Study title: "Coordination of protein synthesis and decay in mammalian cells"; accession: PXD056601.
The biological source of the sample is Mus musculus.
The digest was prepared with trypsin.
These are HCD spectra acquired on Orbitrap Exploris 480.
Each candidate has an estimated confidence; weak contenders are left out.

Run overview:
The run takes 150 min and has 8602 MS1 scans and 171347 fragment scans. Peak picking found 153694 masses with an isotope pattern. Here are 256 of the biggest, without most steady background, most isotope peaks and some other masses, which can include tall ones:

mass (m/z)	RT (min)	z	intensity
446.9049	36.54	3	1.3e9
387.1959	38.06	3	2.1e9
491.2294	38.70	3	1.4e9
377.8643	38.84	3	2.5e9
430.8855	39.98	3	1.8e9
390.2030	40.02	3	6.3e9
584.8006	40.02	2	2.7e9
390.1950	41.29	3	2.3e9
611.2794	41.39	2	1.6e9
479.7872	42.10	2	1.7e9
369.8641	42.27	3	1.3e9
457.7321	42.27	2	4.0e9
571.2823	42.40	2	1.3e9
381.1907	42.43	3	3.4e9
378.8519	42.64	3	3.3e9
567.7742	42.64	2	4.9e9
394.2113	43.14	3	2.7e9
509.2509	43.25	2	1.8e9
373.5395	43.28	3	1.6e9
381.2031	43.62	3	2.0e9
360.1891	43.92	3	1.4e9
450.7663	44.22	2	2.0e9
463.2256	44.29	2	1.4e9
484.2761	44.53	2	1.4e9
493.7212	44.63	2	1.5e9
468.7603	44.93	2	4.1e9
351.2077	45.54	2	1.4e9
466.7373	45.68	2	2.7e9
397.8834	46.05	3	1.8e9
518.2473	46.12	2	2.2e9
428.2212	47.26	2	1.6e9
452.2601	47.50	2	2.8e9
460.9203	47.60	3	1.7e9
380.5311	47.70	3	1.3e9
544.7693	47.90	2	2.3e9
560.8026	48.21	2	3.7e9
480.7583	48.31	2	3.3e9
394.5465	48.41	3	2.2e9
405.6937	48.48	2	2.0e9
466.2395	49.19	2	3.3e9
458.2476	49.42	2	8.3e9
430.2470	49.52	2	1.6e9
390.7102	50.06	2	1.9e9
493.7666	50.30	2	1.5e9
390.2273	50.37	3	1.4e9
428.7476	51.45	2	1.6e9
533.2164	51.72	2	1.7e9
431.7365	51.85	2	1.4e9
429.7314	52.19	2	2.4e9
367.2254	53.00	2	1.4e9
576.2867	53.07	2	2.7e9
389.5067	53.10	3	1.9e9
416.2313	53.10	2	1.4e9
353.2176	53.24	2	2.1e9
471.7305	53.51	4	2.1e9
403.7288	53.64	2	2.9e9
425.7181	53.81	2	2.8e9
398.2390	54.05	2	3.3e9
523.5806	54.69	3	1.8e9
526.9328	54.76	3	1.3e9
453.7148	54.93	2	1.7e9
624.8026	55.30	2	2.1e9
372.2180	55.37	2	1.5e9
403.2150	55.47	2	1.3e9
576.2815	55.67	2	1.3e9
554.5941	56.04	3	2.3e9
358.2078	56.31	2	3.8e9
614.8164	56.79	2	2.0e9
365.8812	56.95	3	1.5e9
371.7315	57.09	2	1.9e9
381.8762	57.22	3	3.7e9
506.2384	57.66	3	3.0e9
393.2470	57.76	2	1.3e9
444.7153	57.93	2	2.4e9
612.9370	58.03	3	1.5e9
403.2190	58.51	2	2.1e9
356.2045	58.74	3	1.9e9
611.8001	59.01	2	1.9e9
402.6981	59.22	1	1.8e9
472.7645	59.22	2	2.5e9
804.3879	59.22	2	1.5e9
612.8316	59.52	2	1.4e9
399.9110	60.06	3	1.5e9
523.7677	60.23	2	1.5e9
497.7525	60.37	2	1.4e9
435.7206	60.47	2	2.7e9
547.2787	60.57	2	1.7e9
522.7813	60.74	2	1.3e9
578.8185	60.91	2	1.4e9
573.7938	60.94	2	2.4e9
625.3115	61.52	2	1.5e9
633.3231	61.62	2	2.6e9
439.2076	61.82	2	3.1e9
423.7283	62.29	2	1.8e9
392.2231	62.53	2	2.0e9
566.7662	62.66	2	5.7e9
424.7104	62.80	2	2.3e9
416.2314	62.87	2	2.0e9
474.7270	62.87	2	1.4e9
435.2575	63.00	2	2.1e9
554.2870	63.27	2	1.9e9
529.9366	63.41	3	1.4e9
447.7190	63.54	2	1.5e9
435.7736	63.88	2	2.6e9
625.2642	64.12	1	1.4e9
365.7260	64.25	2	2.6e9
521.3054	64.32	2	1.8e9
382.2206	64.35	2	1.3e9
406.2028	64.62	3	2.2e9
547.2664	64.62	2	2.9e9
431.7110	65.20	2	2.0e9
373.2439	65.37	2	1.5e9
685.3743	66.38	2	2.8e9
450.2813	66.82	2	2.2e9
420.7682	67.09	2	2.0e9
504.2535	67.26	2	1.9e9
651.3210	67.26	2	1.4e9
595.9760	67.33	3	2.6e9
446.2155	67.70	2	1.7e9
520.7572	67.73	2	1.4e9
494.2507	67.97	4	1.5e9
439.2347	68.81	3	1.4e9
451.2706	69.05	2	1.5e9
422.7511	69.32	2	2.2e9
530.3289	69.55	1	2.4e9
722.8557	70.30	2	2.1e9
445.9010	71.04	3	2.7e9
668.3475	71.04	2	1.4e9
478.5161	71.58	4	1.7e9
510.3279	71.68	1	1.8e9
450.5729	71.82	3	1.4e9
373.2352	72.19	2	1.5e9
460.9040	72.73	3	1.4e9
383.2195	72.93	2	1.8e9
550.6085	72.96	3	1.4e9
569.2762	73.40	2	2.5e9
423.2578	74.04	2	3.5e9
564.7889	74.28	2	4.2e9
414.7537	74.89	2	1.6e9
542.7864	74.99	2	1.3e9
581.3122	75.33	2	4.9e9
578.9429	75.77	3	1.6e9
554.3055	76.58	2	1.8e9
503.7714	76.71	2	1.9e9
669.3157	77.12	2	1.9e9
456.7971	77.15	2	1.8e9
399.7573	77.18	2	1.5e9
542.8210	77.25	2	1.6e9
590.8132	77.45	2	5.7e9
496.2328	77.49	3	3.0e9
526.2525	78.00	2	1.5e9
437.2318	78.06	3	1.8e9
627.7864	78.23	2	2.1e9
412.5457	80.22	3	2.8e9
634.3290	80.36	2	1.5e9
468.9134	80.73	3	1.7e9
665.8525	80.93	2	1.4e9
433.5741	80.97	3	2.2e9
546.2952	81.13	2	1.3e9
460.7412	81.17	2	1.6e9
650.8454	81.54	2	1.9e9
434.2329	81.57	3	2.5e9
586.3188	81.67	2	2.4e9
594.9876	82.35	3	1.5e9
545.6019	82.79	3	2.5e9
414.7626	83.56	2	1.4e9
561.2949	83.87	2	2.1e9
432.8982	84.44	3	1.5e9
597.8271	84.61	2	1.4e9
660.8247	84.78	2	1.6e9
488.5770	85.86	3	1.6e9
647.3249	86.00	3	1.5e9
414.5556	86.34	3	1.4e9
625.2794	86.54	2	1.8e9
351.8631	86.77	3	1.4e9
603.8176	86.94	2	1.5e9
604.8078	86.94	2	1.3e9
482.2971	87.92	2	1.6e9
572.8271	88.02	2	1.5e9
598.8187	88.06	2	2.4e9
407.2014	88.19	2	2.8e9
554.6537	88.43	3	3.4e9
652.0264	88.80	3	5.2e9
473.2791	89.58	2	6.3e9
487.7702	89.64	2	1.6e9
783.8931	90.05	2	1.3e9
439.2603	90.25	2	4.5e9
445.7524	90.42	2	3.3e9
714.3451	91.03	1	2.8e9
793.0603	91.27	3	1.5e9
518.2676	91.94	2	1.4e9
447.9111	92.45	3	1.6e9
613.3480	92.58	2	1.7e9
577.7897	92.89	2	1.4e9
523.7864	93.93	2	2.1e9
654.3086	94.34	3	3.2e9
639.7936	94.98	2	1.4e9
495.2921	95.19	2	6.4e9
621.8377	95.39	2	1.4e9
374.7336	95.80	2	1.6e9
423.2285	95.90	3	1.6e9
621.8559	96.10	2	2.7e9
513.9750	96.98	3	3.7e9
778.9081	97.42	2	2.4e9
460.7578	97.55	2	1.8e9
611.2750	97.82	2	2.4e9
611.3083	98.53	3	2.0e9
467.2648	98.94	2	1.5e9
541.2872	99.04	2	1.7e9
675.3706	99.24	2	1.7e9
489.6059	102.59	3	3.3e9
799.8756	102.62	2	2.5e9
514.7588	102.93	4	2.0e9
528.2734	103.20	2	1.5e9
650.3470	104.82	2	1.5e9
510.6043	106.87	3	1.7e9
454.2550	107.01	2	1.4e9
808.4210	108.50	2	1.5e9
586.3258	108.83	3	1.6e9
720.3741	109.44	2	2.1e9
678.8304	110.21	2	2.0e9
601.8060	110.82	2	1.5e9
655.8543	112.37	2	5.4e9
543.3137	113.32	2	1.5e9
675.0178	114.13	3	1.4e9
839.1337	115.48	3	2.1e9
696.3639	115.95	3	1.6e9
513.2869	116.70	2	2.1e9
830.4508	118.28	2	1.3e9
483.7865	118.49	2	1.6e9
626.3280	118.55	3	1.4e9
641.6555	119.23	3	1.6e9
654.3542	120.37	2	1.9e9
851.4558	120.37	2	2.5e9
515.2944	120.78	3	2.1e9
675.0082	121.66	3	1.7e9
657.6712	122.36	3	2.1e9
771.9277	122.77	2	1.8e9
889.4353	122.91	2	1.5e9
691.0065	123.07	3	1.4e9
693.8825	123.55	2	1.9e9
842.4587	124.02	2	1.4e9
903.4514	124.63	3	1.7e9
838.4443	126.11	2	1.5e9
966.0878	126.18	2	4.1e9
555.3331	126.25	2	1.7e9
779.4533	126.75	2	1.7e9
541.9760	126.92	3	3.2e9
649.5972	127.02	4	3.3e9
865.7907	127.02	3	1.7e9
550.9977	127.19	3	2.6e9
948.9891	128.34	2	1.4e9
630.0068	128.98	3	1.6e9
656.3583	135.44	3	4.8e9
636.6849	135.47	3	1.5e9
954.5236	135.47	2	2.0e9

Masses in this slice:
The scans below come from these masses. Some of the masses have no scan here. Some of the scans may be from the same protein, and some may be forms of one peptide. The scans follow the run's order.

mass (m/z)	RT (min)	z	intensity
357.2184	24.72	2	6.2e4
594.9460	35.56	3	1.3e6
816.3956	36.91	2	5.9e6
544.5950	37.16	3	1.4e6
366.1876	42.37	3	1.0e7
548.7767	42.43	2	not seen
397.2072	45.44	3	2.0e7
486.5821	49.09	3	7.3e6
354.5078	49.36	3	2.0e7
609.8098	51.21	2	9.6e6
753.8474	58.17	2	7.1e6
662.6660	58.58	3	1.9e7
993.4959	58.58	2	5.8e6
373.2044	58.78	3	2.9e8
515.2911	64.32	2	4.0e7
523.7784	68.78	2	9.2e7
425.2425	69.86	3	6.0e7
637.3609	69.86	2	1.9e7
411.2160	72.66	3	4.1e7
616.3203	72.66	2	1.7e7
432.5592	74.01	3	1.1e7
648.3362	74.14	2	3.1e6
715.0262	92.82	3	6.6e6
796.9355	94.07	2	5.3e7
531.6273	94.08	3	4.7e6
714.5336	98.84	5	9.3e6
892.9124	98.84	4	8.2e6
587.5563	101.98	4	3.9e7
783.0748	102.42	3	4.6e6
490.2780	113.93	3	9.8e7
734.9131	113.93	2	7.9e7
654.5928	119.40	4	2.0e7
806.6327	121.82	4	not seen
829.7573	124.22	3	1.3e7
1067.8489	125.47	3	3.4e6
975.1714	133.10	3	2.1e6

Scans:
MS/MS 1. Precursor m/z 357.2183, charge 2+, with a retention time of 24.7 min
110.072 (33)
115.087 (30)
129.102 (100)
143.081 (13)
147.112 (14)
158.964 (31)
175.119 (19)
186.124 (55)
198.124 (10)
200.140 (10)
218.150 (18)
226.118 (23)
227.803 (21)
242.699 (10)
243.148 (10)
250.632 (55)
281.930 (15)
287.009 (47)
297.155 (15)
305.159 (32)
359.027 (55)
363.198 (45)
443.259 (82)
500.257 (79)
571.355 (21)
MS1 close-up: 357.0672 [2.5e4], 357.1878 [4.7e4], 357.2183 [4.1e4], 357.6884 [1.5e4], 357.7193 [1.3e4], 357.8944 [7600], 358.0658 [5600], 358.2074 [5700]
Sequence: AAKPQAK, 0.95
Assigned peaks: a(2) 115.087, y(1)-H2O 129.102, b(2) 143.081, y(1) 147.112, y(2)-H2O 200.140, y(2) 218.150, int(PQA) 297.155, y(4) 443.259, y(5) 571.355

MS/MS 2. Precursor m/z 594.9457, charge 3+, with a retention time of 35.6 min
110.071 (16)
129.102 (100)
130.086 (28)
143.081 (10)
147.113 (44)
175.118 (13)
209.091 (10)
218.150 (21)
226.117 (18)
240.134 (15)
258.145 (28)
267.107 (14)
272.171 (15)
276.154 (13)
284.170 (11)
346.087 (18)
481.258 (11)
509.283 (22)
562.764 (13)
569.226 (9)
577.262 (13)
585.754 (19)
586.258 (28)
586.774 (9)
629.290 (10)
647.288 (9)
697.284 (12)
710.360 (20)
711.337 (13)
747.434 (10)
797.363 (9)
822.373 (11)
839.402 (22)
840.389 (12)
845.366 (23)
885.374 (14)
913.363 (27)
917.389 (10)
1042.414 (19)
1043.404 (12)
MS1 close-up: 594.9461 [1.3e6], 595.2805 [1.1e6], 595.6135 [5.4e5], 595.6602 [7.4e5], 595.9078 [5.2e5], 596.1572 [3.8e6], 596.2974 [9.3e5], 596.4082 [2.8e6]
Sequence: NKEAADTDVENSPQHK, 0.90
Assigned peaks: imm(H) 110.071, y(1)-H2O 129.102, y(1)-NH3 130.086, y(1) 147.113, b(2)-NH3 226.117, y(2) 284.170, y(4) 509.283, b(11)-NH3^2 585.754, b(6) 629.290, y(6) 710.360, y(7)-NH3 822.373, y(7) 839.402, b(8) 845.366

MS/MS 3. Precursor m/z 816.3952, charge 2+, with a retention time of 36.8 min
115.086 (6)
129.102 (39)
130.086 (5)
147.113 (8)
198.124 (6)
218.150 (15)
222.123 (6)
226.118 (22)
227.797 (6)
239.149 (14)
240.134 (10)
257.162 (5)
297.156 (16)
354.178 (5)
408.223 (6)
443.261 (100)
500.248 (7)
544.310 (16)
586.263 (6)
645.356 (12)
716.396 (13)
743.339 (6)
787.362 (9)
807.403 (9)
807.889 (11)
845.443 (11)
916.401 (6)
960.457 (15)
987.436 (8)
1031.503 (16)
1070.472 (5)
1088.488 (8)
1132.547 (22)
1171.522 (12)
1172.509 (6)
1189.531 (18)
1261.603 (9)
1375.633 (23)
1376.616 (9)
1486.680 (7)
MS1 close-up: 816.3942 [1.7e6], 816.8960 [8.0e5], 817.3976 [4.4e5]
Sequence: KQNETADEATTPQAK, 0.99
Assigned peaks: y(1)-H2O 129.102, y(1)-NH3 130.086, y(1) 147.113, int(PQ-CO) 198.124, y(2) 218.150, int(PQ) 226.118, b(2)-H2O 239.149, b(2)-NH3 240.134, b(2) 257.162, int(PQA) 297.156, b(3)-NH3 354.178, y(4) 443.261, b(4) 500.248, y(5) 544.310, b(11)-H2O^2 586.263, y(6) 645.356, y(7) 716.396, b(14)^2 743.339, b(7) 787.362, parent-H2O^2 807.403, parent-NH3^2 807.889, y(8) 845.443, b(8) 916.401, y(9) 960.457, b(9) 987.436, y(10) 1031.503, b(10)-H2O 1070.472, b(10) 1088.488, y(11) 1132.547, b(11)-H2O 1171.522, b(11)-NH3 1172.509, b(11) 1189.531, y(12) 1261.603, y(13) 1375.633, y(14)-NH3 1486.680

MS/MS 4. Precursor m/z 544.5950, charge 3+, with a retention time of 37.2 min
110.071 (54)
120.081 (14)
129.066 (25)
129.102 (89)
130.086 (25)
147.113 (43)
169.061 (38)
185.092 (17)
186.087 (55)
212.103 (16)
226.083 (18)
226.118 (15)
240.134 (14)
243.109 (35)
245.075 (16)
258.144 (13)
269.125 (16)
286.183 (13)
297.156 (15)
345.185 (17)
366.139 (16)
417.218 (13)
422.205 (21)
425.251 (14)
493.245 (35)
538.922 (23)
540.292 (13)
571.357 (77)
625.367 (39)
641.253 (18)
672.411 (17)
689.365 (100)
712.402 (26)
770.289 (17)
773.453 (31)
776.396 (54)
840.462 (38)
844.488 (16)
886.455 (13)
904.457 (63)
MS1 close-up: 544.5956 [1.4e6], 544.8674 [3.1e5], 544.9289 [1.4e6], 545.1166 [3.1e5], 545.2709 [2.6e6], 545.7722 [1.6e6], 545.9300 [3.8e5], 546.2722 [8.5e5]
Sequence: QNETADEATTPQAKK, 0.90
Assigned peaks: y(1)-H2O 129.102, y(1)-NH3 130.086, y(1) 147.113, b(2)-NH3 226.083, b(2) 243.109, y(5)^2 286.183, int(PQA) 297.156, int(PQAK) 425.251, parent-NH3^3 538.922, y(5) 571.357, b(6)-H2O 641.253, y(6) 672.411, b(7)-H2O 770.289, y(7) 773.453, y(8) 844.488
Further peaks fit a co-eluting peptide: GQGASPVAM[+15.9949]QK/2 at m/z 545.27, with b(2) 186.087, y(3) 422.205, y(4) 493.245, y(6) 689.365, y(7) 776.396, y(9) 904.457

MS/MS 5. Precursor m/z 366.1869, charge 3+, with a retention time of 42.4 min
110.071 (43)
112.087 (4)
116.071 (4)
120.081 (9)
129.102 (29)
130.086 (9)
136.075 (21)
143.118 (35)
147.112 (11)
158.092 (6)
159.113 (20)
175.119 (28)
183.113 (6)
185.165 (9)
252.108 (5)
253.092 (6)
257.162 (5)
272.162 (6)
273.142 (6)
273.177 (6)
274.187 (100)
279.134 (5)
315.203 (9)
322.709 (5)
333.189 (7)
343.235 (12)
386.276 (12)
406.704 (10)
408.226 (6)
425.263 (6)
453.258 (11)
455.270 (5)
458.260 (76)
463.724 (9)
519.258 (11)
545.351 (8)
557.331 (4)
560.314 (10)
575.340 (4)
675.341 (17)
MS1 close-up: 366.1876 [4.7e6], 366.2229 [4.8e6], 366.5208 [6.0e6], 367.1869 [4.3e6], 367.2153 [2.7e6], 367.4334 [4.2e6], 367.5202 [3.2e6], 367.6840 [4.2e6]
Sequence: GIGGHDNISAR, 0.99
Assigned peaks: imm(H) 110.071, imm(R-NH3) 112.087, a(2) 143.118, y(1)-NH3 158.092, y(1) 175.119, int(GGH) 252.108, int(ISA) 272.162, y(3) 333.189, y(7)^2 406.704, y(9)^2 463.724, y(5) 560.314, y(6) 675.341

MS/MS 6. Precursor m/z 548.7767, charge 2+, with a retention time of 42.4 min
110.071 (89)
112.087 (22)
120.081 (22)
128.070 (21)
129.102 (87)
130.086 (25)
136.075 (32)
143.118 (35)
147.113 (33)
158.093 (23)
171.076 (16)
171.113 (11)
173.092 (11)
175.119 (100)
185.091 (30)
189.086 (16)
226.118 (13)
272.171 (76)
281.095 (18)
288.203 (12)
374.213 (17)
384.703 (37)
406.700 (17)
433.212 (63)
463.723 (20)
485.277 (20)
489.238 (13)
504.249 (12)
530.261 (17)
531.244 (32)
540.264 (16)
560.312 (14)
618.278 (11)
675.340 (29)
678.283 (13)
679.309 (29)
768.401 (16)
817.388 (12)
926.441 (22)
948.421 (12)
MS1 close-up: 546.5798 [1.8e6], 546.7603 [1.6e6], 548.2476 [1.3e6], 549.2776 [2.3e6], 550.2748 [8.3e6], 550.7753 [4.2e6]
The same neutral mass as scan 5, in a different charge state and at about the same time. Recurring here: that scan's y(1), y(5), y(6), y(7)^2 and y(9)^2.
Sequence: GIGGHDNISAR, 0.99
Assigned peaks: imm(H) 110.071, imm(R-NH3) 112.087, a(2) 143.118, y(1)-NH3 158.093, b(2) 171.113, y(1) 175.119, y(7)^2 406.700, y(9)^2 463.723, parent-NH3^2 540.264, y(5) 560.312, y(6) 675.340, y(9) 926.441

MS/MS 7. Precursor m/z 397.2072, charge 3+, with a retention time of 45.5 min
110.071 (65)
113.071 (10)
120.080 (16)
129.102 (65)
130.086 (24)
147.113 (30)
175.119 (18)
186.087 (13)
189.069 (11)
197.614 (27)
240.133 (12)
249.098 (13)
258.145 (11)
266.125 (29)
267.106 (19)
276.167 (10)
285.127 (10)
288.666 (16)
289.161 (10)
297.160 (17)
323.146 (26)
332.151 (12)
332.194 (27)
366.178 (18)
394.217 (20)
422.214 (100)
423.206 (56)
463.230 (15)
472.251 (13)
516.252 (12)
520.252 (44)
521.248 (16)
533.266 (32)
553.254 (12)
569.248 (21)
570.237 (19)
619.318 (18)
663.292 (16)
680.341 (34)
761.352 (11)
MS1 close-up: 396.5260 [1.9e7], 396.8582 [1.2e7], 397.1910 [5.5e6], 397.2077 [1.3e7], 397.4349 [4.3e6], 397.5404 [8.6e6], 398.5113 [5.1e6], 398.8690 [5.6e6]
Sequence: KLEMATHMTK, 0.60
Assigned peaks: imm(H) 110.071, y(1)-H2O 129.102, y(1)-NH3 130.086, y(1) 147.113, y(4) 516.252

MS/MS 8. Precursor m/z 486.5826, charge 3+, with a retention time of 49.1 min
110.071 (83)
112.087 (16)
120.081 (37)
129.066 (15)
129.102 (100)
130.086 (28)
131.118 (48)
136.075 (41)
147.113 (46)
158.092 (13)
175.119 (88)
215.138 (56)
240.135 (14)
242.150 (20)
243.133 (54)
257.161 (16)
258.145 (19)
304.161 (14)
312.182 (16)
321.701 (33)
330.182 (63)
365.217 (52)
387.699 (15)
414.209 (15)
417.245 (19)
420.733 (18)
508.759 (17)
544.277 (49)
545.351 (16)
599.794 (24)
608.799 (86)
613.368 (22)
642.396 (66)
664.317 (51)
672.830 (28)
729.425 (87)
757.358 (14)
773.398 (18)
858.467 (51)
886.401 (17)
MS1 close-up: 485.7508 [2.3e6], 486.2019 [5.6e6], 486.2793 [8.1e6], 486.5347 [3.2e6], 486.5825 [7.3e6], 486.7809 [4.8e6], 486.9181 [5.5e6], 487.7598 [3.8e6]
Sequence: LQEALEDERQAR, 0.99
Assigned peaks: imm(R-NH3) 112.087, y(1)-NH3 158.092, y(1) 175.119, b(2) 242.150, y(5)^2 330.182, y(6)^2 387.699, int(ERQ) 414.209, y(8)^2 508.759, y(9)^2 544.277, y(10)-H2O^2 599.794, y(10)^2 608.799, y(11)-NH3^2 664.317, y(11)^2 672.830, y(6)-NH3 757.358, y(7)-NH3 886.401

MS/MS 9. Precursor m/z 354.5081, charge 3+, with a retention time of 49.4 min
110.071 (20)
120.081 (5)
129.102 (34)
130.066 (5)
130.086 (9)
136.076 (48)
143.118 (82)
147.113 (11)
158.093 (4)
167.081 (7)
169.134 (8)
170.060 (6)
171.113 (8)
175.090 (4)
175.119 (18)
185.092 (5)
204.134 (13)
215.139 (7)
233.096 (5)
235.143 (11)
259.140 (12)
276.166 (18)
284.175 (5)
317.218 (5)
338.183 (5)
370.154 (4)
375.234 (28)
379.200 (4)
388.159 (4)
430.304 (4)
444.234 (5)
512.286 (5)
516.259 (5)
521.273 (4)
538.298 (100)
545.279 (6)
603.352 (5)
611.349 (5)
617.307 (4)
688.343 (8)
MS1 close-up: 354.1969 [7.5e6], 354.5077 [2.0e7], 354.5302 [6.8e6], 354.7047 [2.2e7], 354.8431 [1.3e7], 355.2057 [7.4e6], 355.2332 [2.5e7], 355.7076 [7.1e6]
Sequence: LEMATHMTK, 0.90
Assigned peaks: imm(H) 110.071, y(1)-H2O 129.102, y(1)-NH3 130.086, y(1) 147.113, a(2) 215.139, y(3) 379.200, y(4) 516.259, y(5) 617.307, y(6) 688.343

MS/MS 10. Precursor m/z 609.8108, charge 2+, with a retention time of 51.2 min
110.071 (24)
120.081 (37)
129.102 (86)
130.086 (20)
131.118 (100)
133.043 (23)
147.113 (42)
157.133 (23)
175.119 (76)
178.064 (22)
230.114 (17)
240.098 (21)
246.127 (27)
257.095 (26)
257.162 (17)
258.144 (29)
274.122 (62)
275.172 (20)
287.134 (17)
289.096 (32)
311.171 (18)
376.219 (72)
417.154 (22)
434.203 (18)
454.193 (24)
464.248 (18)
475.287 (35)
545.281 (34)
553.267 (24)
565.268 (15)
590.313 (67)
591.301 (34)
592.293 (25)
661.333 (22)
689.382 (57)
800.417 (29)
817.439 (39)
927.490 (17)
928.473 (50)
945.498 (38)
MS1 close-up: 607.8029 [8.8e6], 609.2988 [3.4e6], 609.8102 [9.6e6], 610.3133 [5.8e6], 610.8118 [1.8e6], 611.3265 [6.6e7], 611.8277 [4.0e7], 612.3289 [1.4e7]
Sequence: LC[+57.0215]QQVDVTQK, 0.99
Assigned peaks: y(1)-H2O 129.102, y(1)-NH3 130.086, imm(C(cam)) 133.043, y(1) 147.113, int(TQ) 230.114, a(2) 246.127, y(2)-H2O 257.162, y(2)-NH3 258.144, b(2) 274.122, y(2) 275.172, int(C[+57.0215]Q) 289.096, y(3) 376.219, int(C[+57.0215]QQ) 417.154, y(8)-H2O^2 464.248, y(4) 475.287, y(9)^2 553.267, y(5) 590.313, y(6) 689.382, y(7)-NH3 800.417, y(7) 817.439, y(8)-H2O 927.490, y(8)-NH3 928.473, y(8) 945.498

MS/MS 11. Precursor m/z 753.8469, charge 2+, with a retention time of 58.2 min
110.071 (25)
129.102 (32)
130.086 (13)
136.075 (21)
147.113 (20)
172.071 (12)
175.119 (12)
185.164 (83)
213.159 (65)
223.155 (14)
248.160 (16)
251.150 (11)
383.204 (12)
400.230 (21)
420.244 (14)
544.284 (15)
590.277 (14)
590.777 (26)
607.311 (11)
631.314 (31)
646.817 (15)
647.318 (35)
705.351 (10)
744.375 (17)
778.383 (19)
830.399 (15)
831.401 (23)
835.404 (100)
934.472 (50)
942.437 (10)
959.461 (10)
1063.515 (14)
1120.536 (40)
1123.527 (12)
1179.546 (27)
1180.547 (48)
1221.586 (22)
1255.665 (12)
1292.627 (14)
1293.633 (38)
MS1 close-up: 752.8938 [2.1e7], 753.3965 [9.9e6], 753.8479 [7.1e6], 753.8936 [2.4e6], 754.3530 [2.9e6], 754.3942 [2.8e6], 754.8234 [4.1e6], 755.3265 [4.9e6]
Sequence: NGNTGEVGFSGSPGAR, 0.99
Assigned peaks: b(2) 172.071, y(1) 175.119, y(4)-NH3 383.204, y(4) 400.230, y(6) 544.284, y(7) 631.314, y(8) 778.383, y(9) 835.404, y(10) 934.472, y(11) 1063.515, y(12) 1120.536, y(13) 1221.586

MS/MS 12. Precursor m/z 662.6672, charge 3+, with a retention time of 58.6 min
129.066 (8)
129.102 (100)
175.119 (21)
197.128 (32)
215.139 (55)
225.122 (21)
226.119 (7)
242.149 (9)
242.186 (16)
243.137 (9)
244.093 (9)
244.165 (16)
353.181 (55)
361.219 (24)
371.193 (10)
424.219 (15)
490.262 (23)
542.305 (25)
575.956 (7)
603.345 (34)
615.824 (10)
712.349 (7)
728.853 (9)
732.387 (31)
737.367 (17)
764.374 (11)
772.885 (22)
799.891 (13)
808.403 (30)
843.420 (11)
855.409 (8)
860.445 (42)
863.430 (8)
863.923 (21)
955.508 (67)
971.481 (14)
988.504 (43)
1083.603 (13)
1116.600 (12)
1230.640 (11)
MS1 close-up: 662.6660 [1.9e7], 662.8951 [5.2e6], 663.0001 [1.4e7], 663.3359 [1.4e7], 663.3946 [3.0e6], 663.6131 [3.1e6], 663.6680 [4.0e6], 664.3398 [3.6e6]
Sequence: ELQAANENKQQELESVR, 0.99
Assigned peaks: y(1) 175.119, a(2) 215.139, b(2)-H2O 225.122, int(LQ) 242.149, int(NE) 244.093, b(3)-H2O 353.181, y(3) 361.219, b(3) 371.193, b(4)-H2O 424.219, y(4) 490.262, y(5) 603.345, y(10)^2 615.824, y(12)-NH3^2 728.853, y(6) 732.387, y(12)^2 737.367, y(13)-NH3^2 764.374, y(13)^2 772.885, y(14)-NH3^2 799.891, y(14)^2 808.403, y(7)-NH3 843.420, y(7) 860.445, y(15)-H2O^2 863.430, y(15)-NH3^2 863.923, y(8)-NH3 971.481, y(8) 988.504, y(9) 1116.600, y(10) 1230.640

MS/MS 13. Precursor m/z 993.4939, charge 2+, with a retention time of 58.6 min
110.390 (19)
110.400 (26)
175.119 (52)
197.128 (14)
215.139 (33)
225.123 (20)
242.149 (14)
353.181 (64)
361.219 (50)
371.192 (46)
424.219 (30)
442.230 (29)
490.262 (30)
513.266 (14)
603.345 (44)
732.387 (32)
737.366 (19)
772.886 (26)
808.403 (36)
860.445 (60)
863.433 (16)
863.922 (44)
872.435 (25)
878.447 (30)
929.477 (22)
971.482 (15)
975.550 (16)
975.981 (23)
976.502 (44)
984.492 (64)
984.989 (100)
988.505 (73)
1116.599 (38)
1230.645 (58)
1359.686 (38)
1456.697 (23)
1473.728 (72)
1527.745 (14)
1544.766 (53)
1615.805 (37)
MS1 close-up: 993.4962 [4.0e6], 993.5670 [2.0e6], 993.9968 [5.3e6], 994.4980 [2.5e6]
Same neutral mass as scan 12, in a different charge state and at about the same time. The peaks in common include that scan's y(6), y(7), y(8), y(9), y(10), y(12)^2, y(13)^2 and y(14)^2.
Sequence: ELQAANENKQQELESVR, 0.99
Assigned peaks: y(1) 175.119, a(2) 215.139, b(2)-H2O 225.123, int(LQ) 242.149, b(3)-H2O 353.181, y(3) 361.219, b(3) 371.192, b(4)-H2O 424.219, b(4) 442.230, y(4) 490.262, b(5) 513.266, y(5) 603.345, y(6) 732.387, y(12)^2 737.366, y(13)^2 772.886, y(14)^2 808.403, y(7) 860.445, y(15)-H2O^2 863.433, y(15)-NH3^2 863.922, y(15)^2 872.435, y(8)-NH3 971.482, parent-H2O^2 984.492, parent-NH3^2 984.989, y(8) 988.505, y(9) 1116.599, y(10) 1230.645, y(11) 1359.686, y(12)-NH3 1456.697, y(12) 1473.728, y(13)-NH3 1527.745, y(13) 1544.766, y(14) 1615.805

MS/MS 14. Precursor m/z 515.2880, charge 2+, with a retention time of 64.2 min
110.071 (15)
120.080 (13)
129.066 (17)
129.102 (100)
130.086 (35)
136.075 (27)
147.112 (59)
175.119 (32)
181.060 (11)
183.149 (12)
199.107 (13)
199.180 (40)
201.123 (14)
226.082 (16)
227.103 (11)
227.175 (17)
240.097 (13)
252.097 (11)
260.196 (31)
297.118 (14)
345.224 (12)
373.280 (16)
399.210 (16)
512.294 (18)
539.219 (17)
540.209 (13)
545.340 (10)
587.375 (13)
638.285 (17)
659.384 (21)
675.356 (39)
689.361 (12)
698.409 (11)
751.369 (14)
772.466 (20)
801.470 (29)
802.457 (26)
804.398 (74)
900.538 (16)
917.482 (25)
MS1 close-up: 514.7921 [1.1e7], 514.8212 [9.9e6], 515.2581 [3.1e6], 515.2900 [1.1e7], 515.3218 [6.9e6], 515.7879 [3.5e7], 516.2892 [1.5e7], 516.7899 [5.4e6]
Sequence: EQLNTVGLR, 0.90; alternatively QNAQDVLLK selected as M+1, 0.05
Assigned peaks for the first candidate: y(1) 175.119, b(2)-H2O 240.097, y(3) 345.224, y(5) 545.340, y(6) 659.384, y(7) 772.466

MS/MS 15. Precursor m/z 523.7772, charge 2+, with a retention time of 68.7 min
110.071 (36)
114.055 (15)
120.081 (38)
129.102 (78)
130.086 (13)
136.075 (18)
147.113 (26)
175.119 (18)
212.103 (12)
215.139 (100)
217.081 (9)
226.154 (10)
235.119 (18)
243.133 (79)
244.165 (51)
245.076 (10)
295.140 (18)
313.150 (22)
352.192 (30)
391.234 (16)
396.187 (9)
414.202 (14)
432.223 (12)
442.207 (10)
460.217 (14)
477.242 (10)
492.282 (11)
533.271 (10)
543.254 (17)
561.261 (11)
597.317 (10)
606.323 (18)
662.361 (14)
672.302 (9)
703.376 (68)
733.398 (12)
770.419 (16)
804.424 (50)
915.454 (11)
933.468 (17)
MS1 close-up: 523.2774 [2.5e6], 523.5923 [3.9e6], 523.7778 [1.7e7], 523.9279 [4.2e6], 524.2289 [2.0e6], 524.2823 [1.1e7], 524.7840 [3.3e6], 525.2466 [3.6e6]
Sequence: LETPNTFPK, 0.99
Assigned peaks: imm(F) 120.081, y(1)-H2O 129.102, y(1)-NH3 130.086, y(1) 147.113, int(PN) 212.103, a(2) 215.139, y(2)-H2O 226.154, b(2) 243.133, y(2) 244.165, int(TPN-H2O) 295.140, int(TPN) 313.150, y(6)^2 352.192, y(3) 391.234, int(PNTF) 460.217, y(4) 492.282, y(5) 606.323, y(6) 703.376, y(7) 804.424, y(8)-H2O 915.454, y(8) 933.468

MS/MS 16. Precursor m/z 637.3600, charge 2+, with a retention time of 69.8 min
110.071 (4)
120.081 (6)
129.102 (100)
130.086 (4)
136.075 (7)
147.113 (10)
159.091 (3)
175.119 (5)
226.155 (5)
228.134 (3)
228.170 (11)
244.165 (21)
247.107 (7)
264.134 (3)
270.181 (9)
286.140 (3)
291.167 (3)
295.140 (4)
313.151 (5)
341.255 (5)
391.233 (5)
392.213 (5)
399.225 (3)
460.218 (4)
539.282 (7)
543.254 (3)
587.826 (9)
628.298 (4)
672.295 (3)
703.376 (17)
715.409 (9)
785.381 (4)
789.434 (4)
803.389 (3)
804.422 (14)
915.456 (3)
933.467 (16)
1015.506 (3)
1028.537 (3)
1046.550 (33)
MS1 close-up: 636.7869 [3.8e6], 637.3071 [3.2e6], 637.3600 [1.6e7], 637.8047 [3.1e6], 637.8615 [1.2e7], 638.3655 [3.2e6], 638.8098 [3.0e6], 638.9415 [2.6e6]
Against scan 15, this peptide measures about 227.17 Da heavier. The peaks in common include that scan's y(1), y(2), y(3), y(6), y(7) and y(8).
Sequence: VKLETPNTFPK, 0.99
Assigned peaks: imm(F) 120.081, y(1)-H2O 129.102, y(1)-NH3 130.086, y(1) 147.113, y(2)-H2O 226.155, b(2) 228.170, y(2) 244.165, int(TPN-H2O) 295.140, int(TPN) 313.151, b(3) 341.255, y(3) 391.233, int(PNTF) 460.218, y(10)^2 587.826, y(6) 703.376, y(7) 804.422, y(8)-H2O 915.456, y(8) 933.467, y(9)-H2O 1028.537, y(9) 1046.550

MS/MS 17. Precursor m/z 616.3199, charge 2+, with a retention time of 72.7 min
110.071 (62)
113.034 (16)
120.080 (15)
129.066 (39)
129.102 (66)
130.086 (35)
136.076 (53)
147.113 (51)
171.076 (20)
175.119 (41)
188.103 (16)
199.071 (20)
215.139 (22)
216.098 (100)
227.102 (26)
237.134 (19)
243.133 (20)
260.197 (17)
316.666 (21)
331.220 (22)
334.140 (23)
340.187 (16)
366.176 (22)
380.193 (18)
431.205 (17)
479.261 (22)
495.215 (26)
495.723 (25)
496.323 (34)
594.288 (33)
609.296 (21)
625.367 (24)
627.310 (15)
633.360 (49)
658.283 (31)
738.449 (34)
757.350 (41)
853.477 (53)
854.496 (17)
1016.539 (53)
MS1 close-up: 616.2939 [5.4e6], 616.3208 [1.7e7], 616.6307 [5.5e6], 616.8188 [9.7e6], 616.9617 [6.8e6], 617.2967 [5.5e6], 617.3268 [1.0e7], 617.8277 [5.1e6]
Sequence: TNYDIEHVIK, 0.99
Assigned peaks: imm(H) 110.071, y(1)-H2O 129.102, y(1)-NH3 130.086, imm(Y) 136.076, y(1) 147.113, a(2) 188.103, b(2)-NH3 199.071, int(IE-CO) 215.139, b(2) 216.098, int(HV) 237.134, int(IE) 243.133, y(2) 260.197, int(EHV) 366.176, int(IEH) 380.193, int(IEHV) 479.261, int(DIEH) 495.215, y(4) 496.323, y(5) 625.367, y(6) 738.449, y(7) 853.477, y(8) 1016.539

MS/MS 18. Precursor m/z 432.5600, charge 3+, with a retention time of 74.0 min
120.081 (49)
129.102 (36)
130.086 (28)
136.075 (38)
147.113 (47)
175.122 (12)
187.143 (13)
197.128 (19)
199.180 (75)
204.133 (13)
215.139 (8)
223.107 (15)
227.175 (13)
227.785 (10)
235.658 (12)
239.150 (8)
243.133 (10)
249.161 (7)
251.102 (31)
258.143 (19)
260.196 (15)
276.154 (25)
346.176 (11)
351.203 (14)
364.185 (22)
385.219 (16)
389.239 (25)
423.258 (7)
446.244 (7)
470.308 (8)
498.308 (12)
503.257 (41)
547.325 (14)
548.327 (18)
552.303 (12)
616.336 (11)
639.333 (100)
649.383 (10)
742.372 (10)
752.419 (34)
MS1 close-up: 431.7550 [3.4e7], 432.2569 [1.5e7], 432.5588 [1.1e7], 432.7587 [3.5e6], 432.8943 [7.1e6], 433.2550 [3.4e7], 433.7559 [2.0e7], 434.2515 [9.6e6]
Sequence: VRELEDMYLK, 0.99
Assigned peaks: b(2)-NH3^2 120.081, y(1)-H2O 129.102, y(1)-NH3 130.086, imm(Y) 136.075, y(1) 147.113, b(2)-NH3 239.150, y(2) 260.196, b(3) 385.219, y(3) 423.258, a(4) 470.308, b(4) 498.308, b(6) 742.372

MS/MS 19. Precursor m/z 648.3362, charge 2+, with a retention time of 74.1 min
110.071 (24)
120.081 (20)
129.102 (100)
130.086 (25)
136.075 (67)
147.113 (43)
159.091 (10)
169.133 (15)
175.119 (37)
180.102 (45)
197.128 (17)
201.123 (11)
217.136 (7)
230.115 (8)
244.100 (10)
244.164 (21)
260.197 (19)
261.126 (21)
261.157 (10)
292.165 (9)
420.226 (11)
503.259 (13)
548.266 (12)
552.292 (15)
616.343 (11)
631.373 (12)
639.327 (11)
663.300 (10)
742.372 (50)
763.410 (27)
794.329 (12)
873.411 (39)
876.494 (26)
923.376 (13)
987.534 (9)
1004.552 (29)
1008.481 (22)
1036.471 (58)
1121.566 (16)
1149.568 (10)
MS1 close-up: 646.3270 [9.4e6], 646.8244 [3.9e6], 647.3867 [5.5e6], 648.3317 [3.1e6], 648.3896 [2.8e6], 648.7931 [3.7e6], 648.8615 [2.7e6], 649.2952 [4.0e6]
The same neutral mass as scan 18, at another charge and at about the same time. Shared peaks include that scan's b(6), y(1) and y(2).
Sequence: VRELEDMYLK, 0.90
Assigned peaks: y(1)-H2O 129.102, y(1)-NH3 130.086, imm(Y) 136.075, y(1) 147.113, y(2) 260.197, parent-H2O^2 639.327, b(6) 742.372, b(7) 873.411, a(8) 1008.481, b(8) 1036.471, a(9) 1121.566, b(9) 1149.568

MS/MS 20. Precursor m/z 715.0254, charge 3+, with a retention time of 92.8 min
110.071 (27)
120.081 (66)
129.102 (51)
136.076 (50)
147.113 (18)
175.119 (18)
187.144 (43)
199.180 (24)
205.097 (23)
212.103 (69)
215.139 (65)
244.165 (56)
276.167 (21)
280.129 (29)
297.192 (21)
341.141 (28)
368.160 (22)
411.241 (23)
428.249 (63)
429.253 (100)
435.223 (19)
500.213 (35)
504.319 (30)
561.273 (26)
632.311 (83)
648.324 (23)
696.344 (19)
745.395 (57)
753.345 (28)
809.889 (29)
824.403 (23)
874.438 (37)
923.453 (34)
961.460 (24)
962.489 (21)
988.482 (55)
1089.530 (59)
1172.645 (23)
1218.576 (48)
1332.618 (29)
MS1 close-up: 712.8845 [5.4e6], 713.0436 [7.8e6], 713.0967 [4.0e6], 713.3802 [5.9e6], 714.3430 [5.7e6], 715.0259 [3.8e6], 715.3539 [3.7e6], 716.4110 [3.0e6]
Sequence: LSPGGLLADTWAHQEGTHPR, 0.90
Assigned peaks: imm(H) 110.071, y(1) 175.119, y(18)^3 648.324, y(6) 696.344, y(13)^2 753.345, y(14)^2 809.889, y(7) 824.403, y(17)^2 923.453, y(8) 961.460, y(10) 1218.576

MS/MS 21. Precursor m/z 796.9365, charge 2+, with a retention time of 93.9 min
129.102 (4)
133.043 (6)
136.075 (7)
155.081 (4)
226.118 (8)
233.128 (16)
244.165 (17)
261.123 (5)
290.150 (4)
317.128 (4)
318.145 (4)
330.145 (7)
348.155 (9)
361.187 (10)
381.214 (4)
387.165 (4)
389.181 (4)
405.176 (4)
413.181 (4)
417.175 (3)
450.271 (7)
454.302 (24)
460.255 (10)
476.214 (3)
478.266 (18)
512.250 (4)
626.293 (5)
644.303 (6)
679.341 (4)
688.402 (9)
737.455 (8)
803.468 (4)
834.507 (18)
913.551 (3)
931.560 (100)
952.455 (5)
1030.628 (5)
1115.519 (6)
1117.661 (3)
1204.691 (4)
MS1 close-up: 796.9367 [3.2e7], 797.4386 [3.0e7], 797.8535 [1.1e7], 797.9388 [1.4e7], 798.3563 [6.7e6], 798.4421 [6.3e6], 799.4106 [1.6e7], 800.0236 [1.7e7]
Sequence: AGPYSSVPPPSVPLPK, 0.99
Assigned peaks: y(1)-H2O 129.102, imm(Y) 136.075, int(GP) 155.081, b(3) 226.118, int(PY-CO) 233.128, y(2) 244.165, int(PY) 261.123, int(GPY) 318.145, int(PYS-H2O) 330.145, int(PYS) 348.155, a(4) 361.187, int(SVPP) 381.214, b(4) 389.181, int(GPYS) 405.176, y(4) 454.302, b(5) 476.214, int(PPPSV) 478.266, b(7)-H2O 644.303, y(7) 737.455, y(8) 834.507, y(9)-H2O 913.551, y(9) 931.560, y(10) 1030.628, y(11) 1117.661, y(12) 1204.691
Further peaks fit a co-eluting peptide: VGC[+57.0215]YYC[+57.0215]LFQQEK/2 at m/z 797.85, with b(3) 317.128, y(5) 679.341, y(7) 952.455, y(8) 1115.519

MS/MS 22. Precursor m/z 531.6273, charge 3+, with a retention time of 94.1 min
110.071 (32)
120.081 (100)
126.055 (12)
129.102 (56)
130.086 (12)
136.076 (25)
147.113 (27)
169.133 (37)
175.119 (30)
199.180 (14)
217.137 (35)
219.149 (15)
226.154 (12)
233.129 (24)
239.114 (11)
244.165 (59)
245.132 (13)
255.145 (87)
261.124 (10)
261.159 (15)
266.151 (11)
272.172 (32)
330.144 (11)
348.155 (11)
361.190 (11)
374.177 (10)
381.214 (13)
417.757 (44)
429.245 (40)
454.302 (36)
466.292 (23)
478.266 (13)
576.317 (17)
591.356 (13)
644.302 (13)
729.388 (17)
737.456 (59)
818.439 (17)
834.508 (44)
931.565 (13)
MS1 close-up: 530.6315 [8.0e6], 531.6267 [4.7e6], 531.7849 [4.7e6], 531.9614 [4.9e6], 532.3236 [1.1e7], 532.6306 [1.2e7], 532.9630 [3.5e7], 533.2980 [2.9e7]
Same neutral mass as scan 21, in a different charge state and at about the same time. Shared peaks include scan 21's y(2), y(4), y(7), y(8) and y(9).
Sequence: AGPYSSVPPPSVPLPK, 0.90
Assigned peaks: y(1)-H2O 129.102, y(1)-NH3 130.086, imm(Y) 136.076, y(1) 147.113, y(2)-H2O 226.154, y(2) 244.165, int(PYS-H2O) 330.144, int(PYS) 348.155, int(SVPP) 381.214, y(8)^2 417.757, y(4) 454.302, int(PPPSV) 478.266, b(7)-H2O 644.302, y(7) 737.456, y(8) 834.508, y(9) 931.565

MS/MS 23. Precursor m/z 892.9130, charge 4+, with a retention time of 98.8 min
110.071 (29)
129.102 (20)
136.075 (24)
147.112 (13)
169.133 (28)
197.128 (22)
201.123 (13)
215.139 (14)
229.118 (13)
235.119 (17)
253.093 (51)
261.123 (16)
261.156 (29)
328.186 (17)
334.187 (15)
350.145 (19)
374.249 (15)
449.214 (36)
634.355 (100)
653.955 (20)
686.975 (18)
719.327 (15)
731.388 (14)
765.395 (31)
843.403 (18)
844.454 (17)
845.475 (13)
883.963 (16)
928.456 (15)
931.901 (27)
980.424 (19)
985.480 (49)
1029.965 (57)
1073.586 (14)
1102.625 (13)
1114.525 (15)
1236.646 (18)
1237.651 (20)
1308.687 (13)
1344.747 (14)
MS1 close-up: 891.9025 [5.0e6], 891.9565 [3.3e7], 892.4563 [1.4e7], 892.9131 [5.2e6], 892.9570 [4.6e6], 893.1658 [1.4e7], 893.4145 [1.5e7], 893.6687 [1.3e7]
Sequence: VPHDPVALEEHFRDDDEGPVSNQGYMPYLNK, 0.90
Assigned peaks: imm(H) 110.071, y(1)-H2O 129.102, imm(Y) 136.075, y(1) 147.112, a(2) 169.133, b(2) 197.128, int(PH) 235.119, int(HD) 253.093, int(PY) 261.123, y(2) 261.156, b(3) 334.187, int(PHD) 350.145, b(4) 449.214, y(5) 634.355, b(18)^3 686.975, b(19)^3 719.327, y(6) 765.395, y(7) 928.456, y(8) 985.480, b(18)^2 1029.965

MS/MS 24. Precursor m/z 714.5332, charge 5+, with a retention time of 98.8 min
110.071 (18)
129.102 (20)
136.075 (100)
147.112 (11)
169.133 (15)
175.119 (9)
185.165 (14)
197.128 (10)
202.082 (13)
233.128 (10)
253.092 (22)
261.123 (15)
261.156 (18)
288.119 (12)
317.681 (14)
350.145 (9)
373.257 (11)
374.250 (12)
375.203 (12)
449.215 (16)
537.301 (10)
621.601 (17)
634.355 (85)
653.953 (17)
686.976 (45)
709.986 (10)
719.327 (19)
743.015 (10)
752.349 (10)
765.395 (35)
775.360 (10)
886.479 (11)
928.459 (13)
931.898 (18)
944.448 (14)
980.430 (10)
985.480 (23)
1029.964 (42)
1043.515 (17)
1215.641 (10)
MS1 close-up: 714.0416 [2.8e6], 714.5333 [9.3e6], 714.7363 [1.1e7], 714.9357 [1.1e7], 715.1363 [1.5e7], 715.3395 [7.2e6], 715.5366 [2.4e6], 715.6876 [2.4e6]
Same neutral mass as scan 23, in a different charge state and at about the same time. Shared peaks include that scan's b(18)^3, b(19)^3, y(1), y(2), y(5), y(6), y(7) and y(8).
Sequence: VPHDPVALEEHFRDDDEGPVSNQGYMPYLNK, 0.90
Assigned peaks: imm(H) 110.071, y(1)-H2O 129.102, imm(Y) 136.075, y(1) 147.112, a(2) 169.133, b(2) 197.128, int(SN) 202.082, int(PY-CO) 233.128, int(HD) 253.092, int(PY) 261.123, y(2) 261.156, y(5)^2 317.681, int(PHD) 350.145, b(4) 449.215, y(4) 537.301, y(5) 634.355, b(18)^3 686.976, b(19)^3 719.327, b(20)^3 752.349, y(6) 765.395, y(7) 928.459, y(8) 985.480, b(18)^2 1029.964

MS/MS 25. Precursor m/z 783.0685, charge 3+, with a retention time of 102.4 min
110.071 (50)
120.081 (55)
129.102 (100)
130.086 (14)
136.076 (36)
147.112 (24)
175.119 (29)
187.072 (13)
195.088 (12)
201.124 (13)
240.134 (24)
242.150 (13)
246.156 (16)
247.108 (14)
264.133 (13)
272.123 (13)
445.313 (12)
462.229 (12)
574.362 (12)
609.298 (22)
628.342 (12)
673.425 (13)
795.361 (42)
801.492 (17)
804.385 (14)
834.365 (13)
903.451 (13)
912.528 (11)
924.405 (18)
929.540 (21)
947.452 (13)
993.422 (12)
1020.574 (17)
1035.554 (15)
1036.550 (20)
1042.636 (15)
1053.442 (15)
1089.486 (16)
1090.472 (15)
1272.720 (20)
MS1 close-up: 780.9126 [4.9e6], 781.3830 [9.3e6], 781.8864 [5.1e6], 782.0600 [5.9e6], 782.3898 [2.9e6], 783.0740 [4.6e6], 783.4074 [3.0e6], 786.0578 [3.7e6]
Sequence: EKDTSC[+57.0215]LLQTELQQVEGLKK, 0.90
Assigned peaks: y(1)-H2O 129.102, y(1)-NH3 130.086, y(1) 147.112, b(2)-H2O 240.134, b(5)-H2O^2 272.123, y(4) 445.313, y(5) 574.362, y(11)-NH3^2 628.342, y(6) 673.425, y(7) 801.492, b(7) 834.365, y(8)-NH3 912.528, y(8) 929.540, b(8) 947.452, y(18)-H2O^2 1036.550, y(9) 1042.636, y(11) 1272.720

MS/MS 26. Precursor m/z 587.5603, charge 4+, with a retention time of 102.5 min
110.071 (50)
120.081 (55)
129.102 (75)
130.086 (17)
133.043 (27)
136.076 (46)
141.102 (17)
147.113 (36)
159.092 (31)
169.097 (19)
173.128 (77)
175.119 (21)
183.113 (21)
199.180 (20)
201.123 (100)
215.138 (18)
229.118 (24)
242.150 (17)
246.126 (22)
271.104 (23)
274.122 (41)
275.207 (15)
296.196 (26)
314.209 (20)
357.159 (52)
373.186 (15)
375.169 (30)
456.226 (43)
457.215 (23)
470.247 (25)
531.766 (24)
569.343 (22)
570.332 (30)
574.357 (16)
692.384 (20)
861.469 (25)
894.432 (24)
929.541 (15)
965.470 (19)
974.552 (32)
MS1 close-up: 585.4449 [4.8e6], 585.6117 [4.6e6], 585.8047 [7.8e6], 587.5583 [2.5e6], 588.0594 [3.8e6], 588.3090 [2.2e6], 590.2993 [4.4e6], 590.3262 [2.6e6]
The same neutral mass as scan 25, at another charge and at about the same time. Recurring here: scan 25's y(1), y(5) and y(8).
Sequence: EKDTSC[+57.0215]LLQTELQQVEGLKK, 0.60
Assigned peaks: y(1)-H2O 129.102, y(1)-NH3 130.086, imm(C(cam)) 133.043, y(1) 147.113, y(2) 275.207, y(5) 574.357, y(12)-NH3^2 692.384, y(8) 929.541

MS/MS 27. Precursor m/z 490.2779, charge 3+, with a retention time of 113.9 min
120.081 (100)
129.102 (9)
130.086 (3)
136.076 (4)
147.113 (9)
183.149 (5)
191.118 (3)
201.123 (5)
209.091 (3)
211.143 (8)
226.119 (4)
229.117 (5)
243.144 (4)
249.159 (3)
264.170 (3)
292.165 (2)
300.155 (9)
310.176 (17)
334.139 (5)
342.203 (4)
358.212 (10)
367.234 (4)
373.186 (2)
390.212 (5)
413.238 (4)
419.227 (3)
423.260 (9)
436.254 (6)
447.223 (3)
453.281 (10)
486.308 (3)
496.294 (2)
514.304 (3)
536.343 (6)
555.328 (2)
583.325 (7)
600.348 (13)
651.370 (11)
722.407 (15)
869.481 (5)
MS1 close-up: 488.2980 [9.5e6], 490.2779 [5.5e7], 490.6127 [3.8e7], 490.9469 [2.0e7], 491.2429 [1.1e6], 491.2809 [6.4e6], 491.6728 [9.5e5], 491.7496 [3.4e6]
Sequence: NKPLFFADILYK, 0.99
Assigned peaks: imm(F) 120.081, y(1)-H2O 129.102, y(1)-NH3 130.086, imm(Y) 136.076, y(1) 147.113, int(PL-CO) 183.149, int(DI-CO) 201.123, int(PL) 211.143, b(2)-NH3 226.119, int(DI) 229.117, b(2) 243.144, b(5)-NH3^2 292.165, int(ADI) 300.155, y(2) 310.176, int(FAD) 334.139, int(DIL) 342.203, int(PLF) 358.212, int(ADIL) 413.238, y(3) 423.260, b(4)-NH3 436.254, int(FADI) 447.223, b(4) 453.281, int(KPLF) 486.308, y(4) 536.343, b(5)-NH3 583.325, b(5) 600.348, y(5) 651.370, y(6) 722.407, y(7) 869.481

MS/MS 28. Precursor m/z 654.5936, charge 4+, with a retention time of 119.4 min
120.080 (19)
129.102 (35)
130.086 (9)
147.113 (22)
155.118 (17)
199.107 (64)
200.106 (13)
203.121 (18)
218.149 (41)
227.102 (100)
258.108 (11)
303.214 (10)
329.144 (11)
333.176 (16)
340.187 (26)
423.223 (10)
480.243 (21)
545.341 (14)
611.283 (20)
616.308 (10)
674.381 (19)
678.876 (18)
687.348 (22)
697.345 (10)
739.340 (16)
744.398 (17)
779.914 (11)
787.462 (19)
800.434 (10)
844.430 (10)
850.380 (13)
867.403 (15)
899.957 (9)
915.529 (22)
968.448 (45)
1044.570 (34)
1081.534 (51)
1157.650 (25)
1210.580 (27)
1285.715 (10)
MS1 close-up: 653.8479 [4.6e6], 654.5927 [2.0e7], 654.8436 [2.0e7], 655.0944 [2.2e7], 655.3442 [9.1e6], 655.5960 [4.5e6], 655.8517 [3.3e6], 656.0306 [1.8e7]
Sequence: VMKEQALQEAMAQLEQLELERK, 0.99
Assigned peaks: y(1)-H2O 129.102, y(1)-NH3 130.086, y(1) 147.113, a(2) 203.121, y(2) 303.214, int(EQA) 329.144, y(4) 545.341, b(5) 616.308, y(5) 674.381, y(11)^2 678.876, b(6) 687.348, y(12)^2 744.398, y(13)^2 779.914, y(6) 787.462, b(7) 800.434, y(14)^2 844.430, y(15)-NH3^2 899.957, y(7) 915.529, y(8) 1044.570, y(9) 1157.650, y(10) 1285.715

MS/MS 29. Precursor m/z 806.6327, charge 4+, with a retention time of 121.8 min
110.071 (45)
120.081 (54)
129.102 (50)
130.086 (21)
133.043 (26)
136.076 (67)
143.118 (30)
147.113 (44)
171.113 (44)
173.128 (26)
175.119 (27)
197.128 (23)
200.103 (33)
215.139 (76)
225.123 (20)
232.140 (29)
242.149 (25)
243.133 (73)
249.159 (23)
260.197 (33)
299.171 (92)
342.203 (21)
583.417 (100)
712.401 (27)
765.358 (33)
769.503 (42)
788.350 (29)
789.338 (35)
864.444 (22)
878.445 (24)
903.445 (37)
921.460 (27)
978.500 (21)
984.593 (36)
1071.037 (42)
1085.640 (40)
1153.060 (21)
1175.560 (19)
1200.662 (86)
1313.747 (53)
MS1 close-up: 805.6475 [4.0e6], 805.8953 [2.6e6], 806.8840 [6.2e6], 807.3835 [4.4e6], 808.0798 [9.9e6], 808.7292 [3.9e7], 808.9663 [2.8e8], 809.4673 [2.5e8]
Sequence: ELVVNC[+57.0215]C[+57.0215]TEFIHLISSEANEIC[+57.0215]NKSEK, 0.60
Assigned peaks: imm(H) 110.071, imm(F) 120.081, y(1)-H2O 129.102, y(1)-NH3 130.086, imm(C(cam)) 133.043, y(1) 147.113, a(2) 215.139, b(2)-H2O 225.123, b(2) 243.133, b(3) 342.203, y(6) 765.358, y(7) 878.445
Further peaks fit a co-eluting peptide: VAQLDTSQWPLLLK/2 at m/z 806.46, with b(2) 171.113, y(2) 260.197, b(3) 299.171, y(5) 583.417, y(6) 769.503, y(8) 984.593, y(9) 1085.640, y(10) 1200.662, y(11) 1313.747

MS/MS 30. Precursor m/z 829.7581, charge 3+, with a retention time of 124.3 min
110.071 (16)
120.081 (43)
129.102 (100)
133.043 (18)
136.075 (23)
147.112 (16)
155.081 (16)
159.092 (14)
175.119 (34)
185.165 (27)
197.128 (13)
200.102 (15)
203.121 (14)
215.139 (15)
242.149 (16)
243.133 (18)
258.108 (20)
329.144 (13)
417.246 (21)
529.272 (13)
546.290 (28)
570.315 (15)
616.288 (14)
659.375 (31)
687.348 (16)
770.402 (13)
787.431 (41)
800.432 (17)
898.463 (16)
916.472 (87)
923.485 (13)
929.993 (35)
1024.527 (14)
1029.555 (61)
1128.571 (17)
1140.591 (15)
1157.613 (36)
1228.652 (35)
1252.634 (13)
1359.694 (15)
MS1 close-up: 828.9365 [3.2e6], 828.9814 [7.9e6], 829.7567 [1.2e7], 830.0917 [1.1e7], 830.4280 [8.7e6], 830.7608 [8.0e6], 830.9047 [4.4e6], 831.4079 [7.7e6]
Against scan 28, the neutral mass is about 128.09 Da lighter. Recurring here: scan 28's b(6) and b(7). Moved by the same mass: that scan's y(2) to 175.119 (y(1) here), y(4) to 417.246 (y(3) here), y(5) to 546.290 (y(4) here), y(6) to 659.375 (y(5) here), y(7) to 787.431 (y(6) here).
Sequence: VMKEQALQEAMAQLEQLELER, 0.99
Assigned peaks: y(1) 175.119, int(QA) 200.102, a(2) 203.121, int(LE-CO) 215.139, int(LQ) 242.149, int(LE) 243.133, int(EQ) 258.108, int(EQA) 329.144, y(3) 417.246, b(9)^2 529.272, y(4) 546.290, y(5) 659.375, b(6) 687.348, y(6)-NH3 770.402, y(6) 787.431, b(7) 800.432, y(7)-H2O 898.463, y(7) 916.472, y(8) 1029.555, b(10) 1128.571, y(9)-NH3 1140.591, y(9) 1157.613, y(10) 1228.652, y(11) 1359.694

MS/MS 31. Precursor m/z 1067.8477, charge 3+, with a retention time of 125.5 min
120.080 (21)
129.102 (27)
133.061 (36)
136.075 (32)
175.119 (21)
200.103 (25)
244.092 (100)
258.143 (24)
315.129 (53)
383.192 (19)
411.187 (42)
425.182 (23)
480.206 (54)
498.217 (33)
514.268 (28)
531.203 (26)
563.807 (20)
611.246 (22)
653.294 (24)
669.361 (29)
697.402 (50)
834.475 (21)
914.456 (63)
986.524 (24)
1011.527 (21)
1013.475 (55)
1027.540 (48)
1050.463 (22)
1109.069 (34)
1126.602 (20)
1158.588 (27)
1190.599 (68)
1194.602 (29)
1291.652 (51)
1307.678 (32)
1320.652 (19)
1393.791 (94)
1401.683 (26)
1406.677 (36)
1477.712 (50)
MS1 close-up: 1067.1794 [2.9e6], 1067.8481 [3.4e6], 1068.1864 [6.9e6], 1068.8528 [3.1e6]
Sequence: DQAQEDAQVAAEILEIADTPSGDKTSLETR, 0.90
Assigned peaks: y(1) 175.119, b(2) 244.092, b(3) 315.129, b(4)-H2O 425.182, y(7) 834.475, y(21)^2 1109.069, y(22)^2 1158.588, y(11) 1190.599, y(12) 1291.652, y(13) 1406.677, y(14) 1477.712
Further peaks fit a co-eluting peptide: TGVVKEGDQIVGATIYFDNLQSGEVTQLLNTMGHHTVGLK/4 at m/z 1068.30, with b(3) 258.143, b(9) 914.456, b(10) 1027.540, b(11) 1126.602, y(11) 1194.602

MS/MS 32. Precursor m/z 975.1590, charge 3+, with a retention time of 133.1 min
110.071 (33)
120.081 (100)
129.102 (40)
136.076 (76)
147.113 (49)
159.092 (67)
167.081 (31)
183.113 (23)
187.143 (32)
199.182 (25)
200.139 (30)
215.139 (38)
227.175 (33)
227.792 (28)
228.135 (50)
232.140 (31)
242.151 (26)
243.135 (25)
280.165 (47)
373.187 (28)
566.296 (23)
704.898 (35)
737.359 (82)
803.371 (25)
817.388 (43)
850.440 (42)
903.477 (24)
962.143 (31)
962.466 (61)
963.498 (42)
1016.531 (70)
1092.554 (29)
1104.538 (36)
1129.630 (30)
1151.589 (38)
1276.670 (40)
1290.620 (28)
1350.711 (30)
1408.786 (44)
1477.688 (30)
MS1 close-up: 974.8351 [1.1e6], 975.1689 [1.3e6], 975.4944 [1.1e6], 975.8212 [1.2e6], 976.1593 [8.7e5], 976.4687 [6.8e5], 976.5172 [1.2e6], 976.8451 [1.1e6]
Sequence: INFDDNKDGLSAWELIELIGNGQFSK, 0.90
Assigned peaks: imm(F) 120.081, y(1)-H2O 129.102, y(1) 147.113, imm(W) 159.092, a(2) 200.139, b(2) 228.135, y(5) 566.296, y(7) 737.359, b(14)^2 803.371, y(8) 850.440, y(10) 1092.554, y(21)-NH3^2 1151.589, b(12) 1290.620

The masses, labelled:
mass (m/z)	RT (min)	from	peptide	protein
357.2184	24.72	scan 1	AAKPQAK	Nolc1
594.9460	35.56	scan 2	NKEAADTDVENSPQHK	Pinx1
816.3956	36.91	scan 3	KQNETADEATTPQAK	Nolc1
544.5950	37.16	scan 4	QNETADEATTPQAKK	Nolc1
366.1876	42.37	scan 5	GIGGHDNISAR	Rmc1
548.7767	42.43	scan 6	GIGGHDNISAR	Rmc1
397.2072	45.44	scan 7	KLEMATHMTK (uncertain)	Swap70, if the peptide is right
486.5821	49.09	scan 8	LQEALEDERQAR	Swap70
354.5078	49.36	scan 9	LEMATHMTK	Swap70
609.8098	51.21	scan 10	LC[+57.0215]QQVDVTQK	Mfn1
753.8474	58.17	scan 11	NGNTGEVGFSGSPGAR	Col5a2
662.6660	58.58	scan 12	ELQAANENKQQELESVR	Swap70
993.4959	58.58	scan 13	ELQAANENKQQELESVR	Swap70
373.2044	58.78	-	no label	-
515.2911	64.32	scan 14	EQLNTVGLR	Tbk1
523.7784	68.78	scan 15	LETPNTFPK	Nolc1
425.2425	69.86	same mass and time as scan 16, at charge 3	VKLETPNTFPK	Nolc1
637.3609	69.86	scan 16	VKLETPNTFPK	Nolc1
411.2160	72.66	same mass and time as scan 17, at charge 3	TNYDIEHVIK	Anxa6
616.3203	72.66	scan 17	TNYDIEHVIK	Anxa6
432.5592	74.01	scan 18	VRELEDMYLK	Swap70
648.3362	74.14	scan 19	VRELEDMYLK	Swap70
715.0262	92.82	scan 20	LSPGGLLADTWAHQEGTHPR	Tbk1
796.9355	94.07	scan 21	AGPYSSVPPPSVPLPK	Nolc1
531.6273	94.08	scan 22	AGPYSSVPPPSVPLPK	Nolc1
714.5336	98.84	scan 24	VPHDPVALEEHFRDDDEGPVSNQGYMPYLNK	Swap70
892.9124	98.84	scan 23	VPHDPVALEEHFRDDDEGPVSNQGYMPYLNK	Swap70
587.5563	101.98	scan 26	EKDTSC[+57.0215]LLQTELQQVEGLKK (uncertain)	Rufy1, if the peptide is right
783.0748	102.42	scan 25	EKDTSC[+57.0215]LLQTELQQVEGLKK	Rufy1
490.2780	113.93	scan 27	NKPLFFADILYK	a variant or close relative of Anxa6
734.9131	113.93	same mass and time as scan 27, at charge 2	NKPLFFADILYK	a variant or close relative of Anxa6
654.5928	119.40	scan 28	VMKEQALQEAMAQLEQLELERK	Swap70
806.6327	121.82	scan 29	ELVVNC[+57.0215]C[+57.0215]TEFIHLISSEANEIC[+57.0215]NKSEK (uncertain)	Dr1, if the peptide is right
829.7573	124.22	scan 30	VMKEQALQEAMAQLEQLELER	Swap70
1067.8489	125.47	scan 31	DQAQEDAQVAAEILEIADTPSGDKTSLETR	Anxa6
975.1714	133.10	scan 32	INFDDNKDGLSAWELIELIGNGQFSK	Swap70

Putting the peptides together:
- Scans 1, 3, 4, 15, 16, 21 and 22: 6 peptides of Nucleolar and coiled-body phosphoprotein 1 (Nolc1, E9Q5C9). These scans cover residues 154-160, 295-310 and 590-616 of its 702 residues.
- Scans 8, 9, 12, 13, 18, 19, 23, 24, 28, 30 and 32: 8 peptides of Switch-associated protein 70 (Swap70, Q6A028). These scans cover residues 45-75, 164-189, 343-359, 419-440, 490-511 and 524-532 of its 585 residues. Scan 7 may belong here too.
- Scans 14 and 20: 2 peptides of Serine/threonine-protein kinase TBK1 (Tbk1, Q9WUN2). These scans cover residues 385-393 and 526-545 of its 729 residues.
- Scans 17, 27 and 31: 3 peptides of Annexin A6 (Anxa6, P14824) or of its close relatives.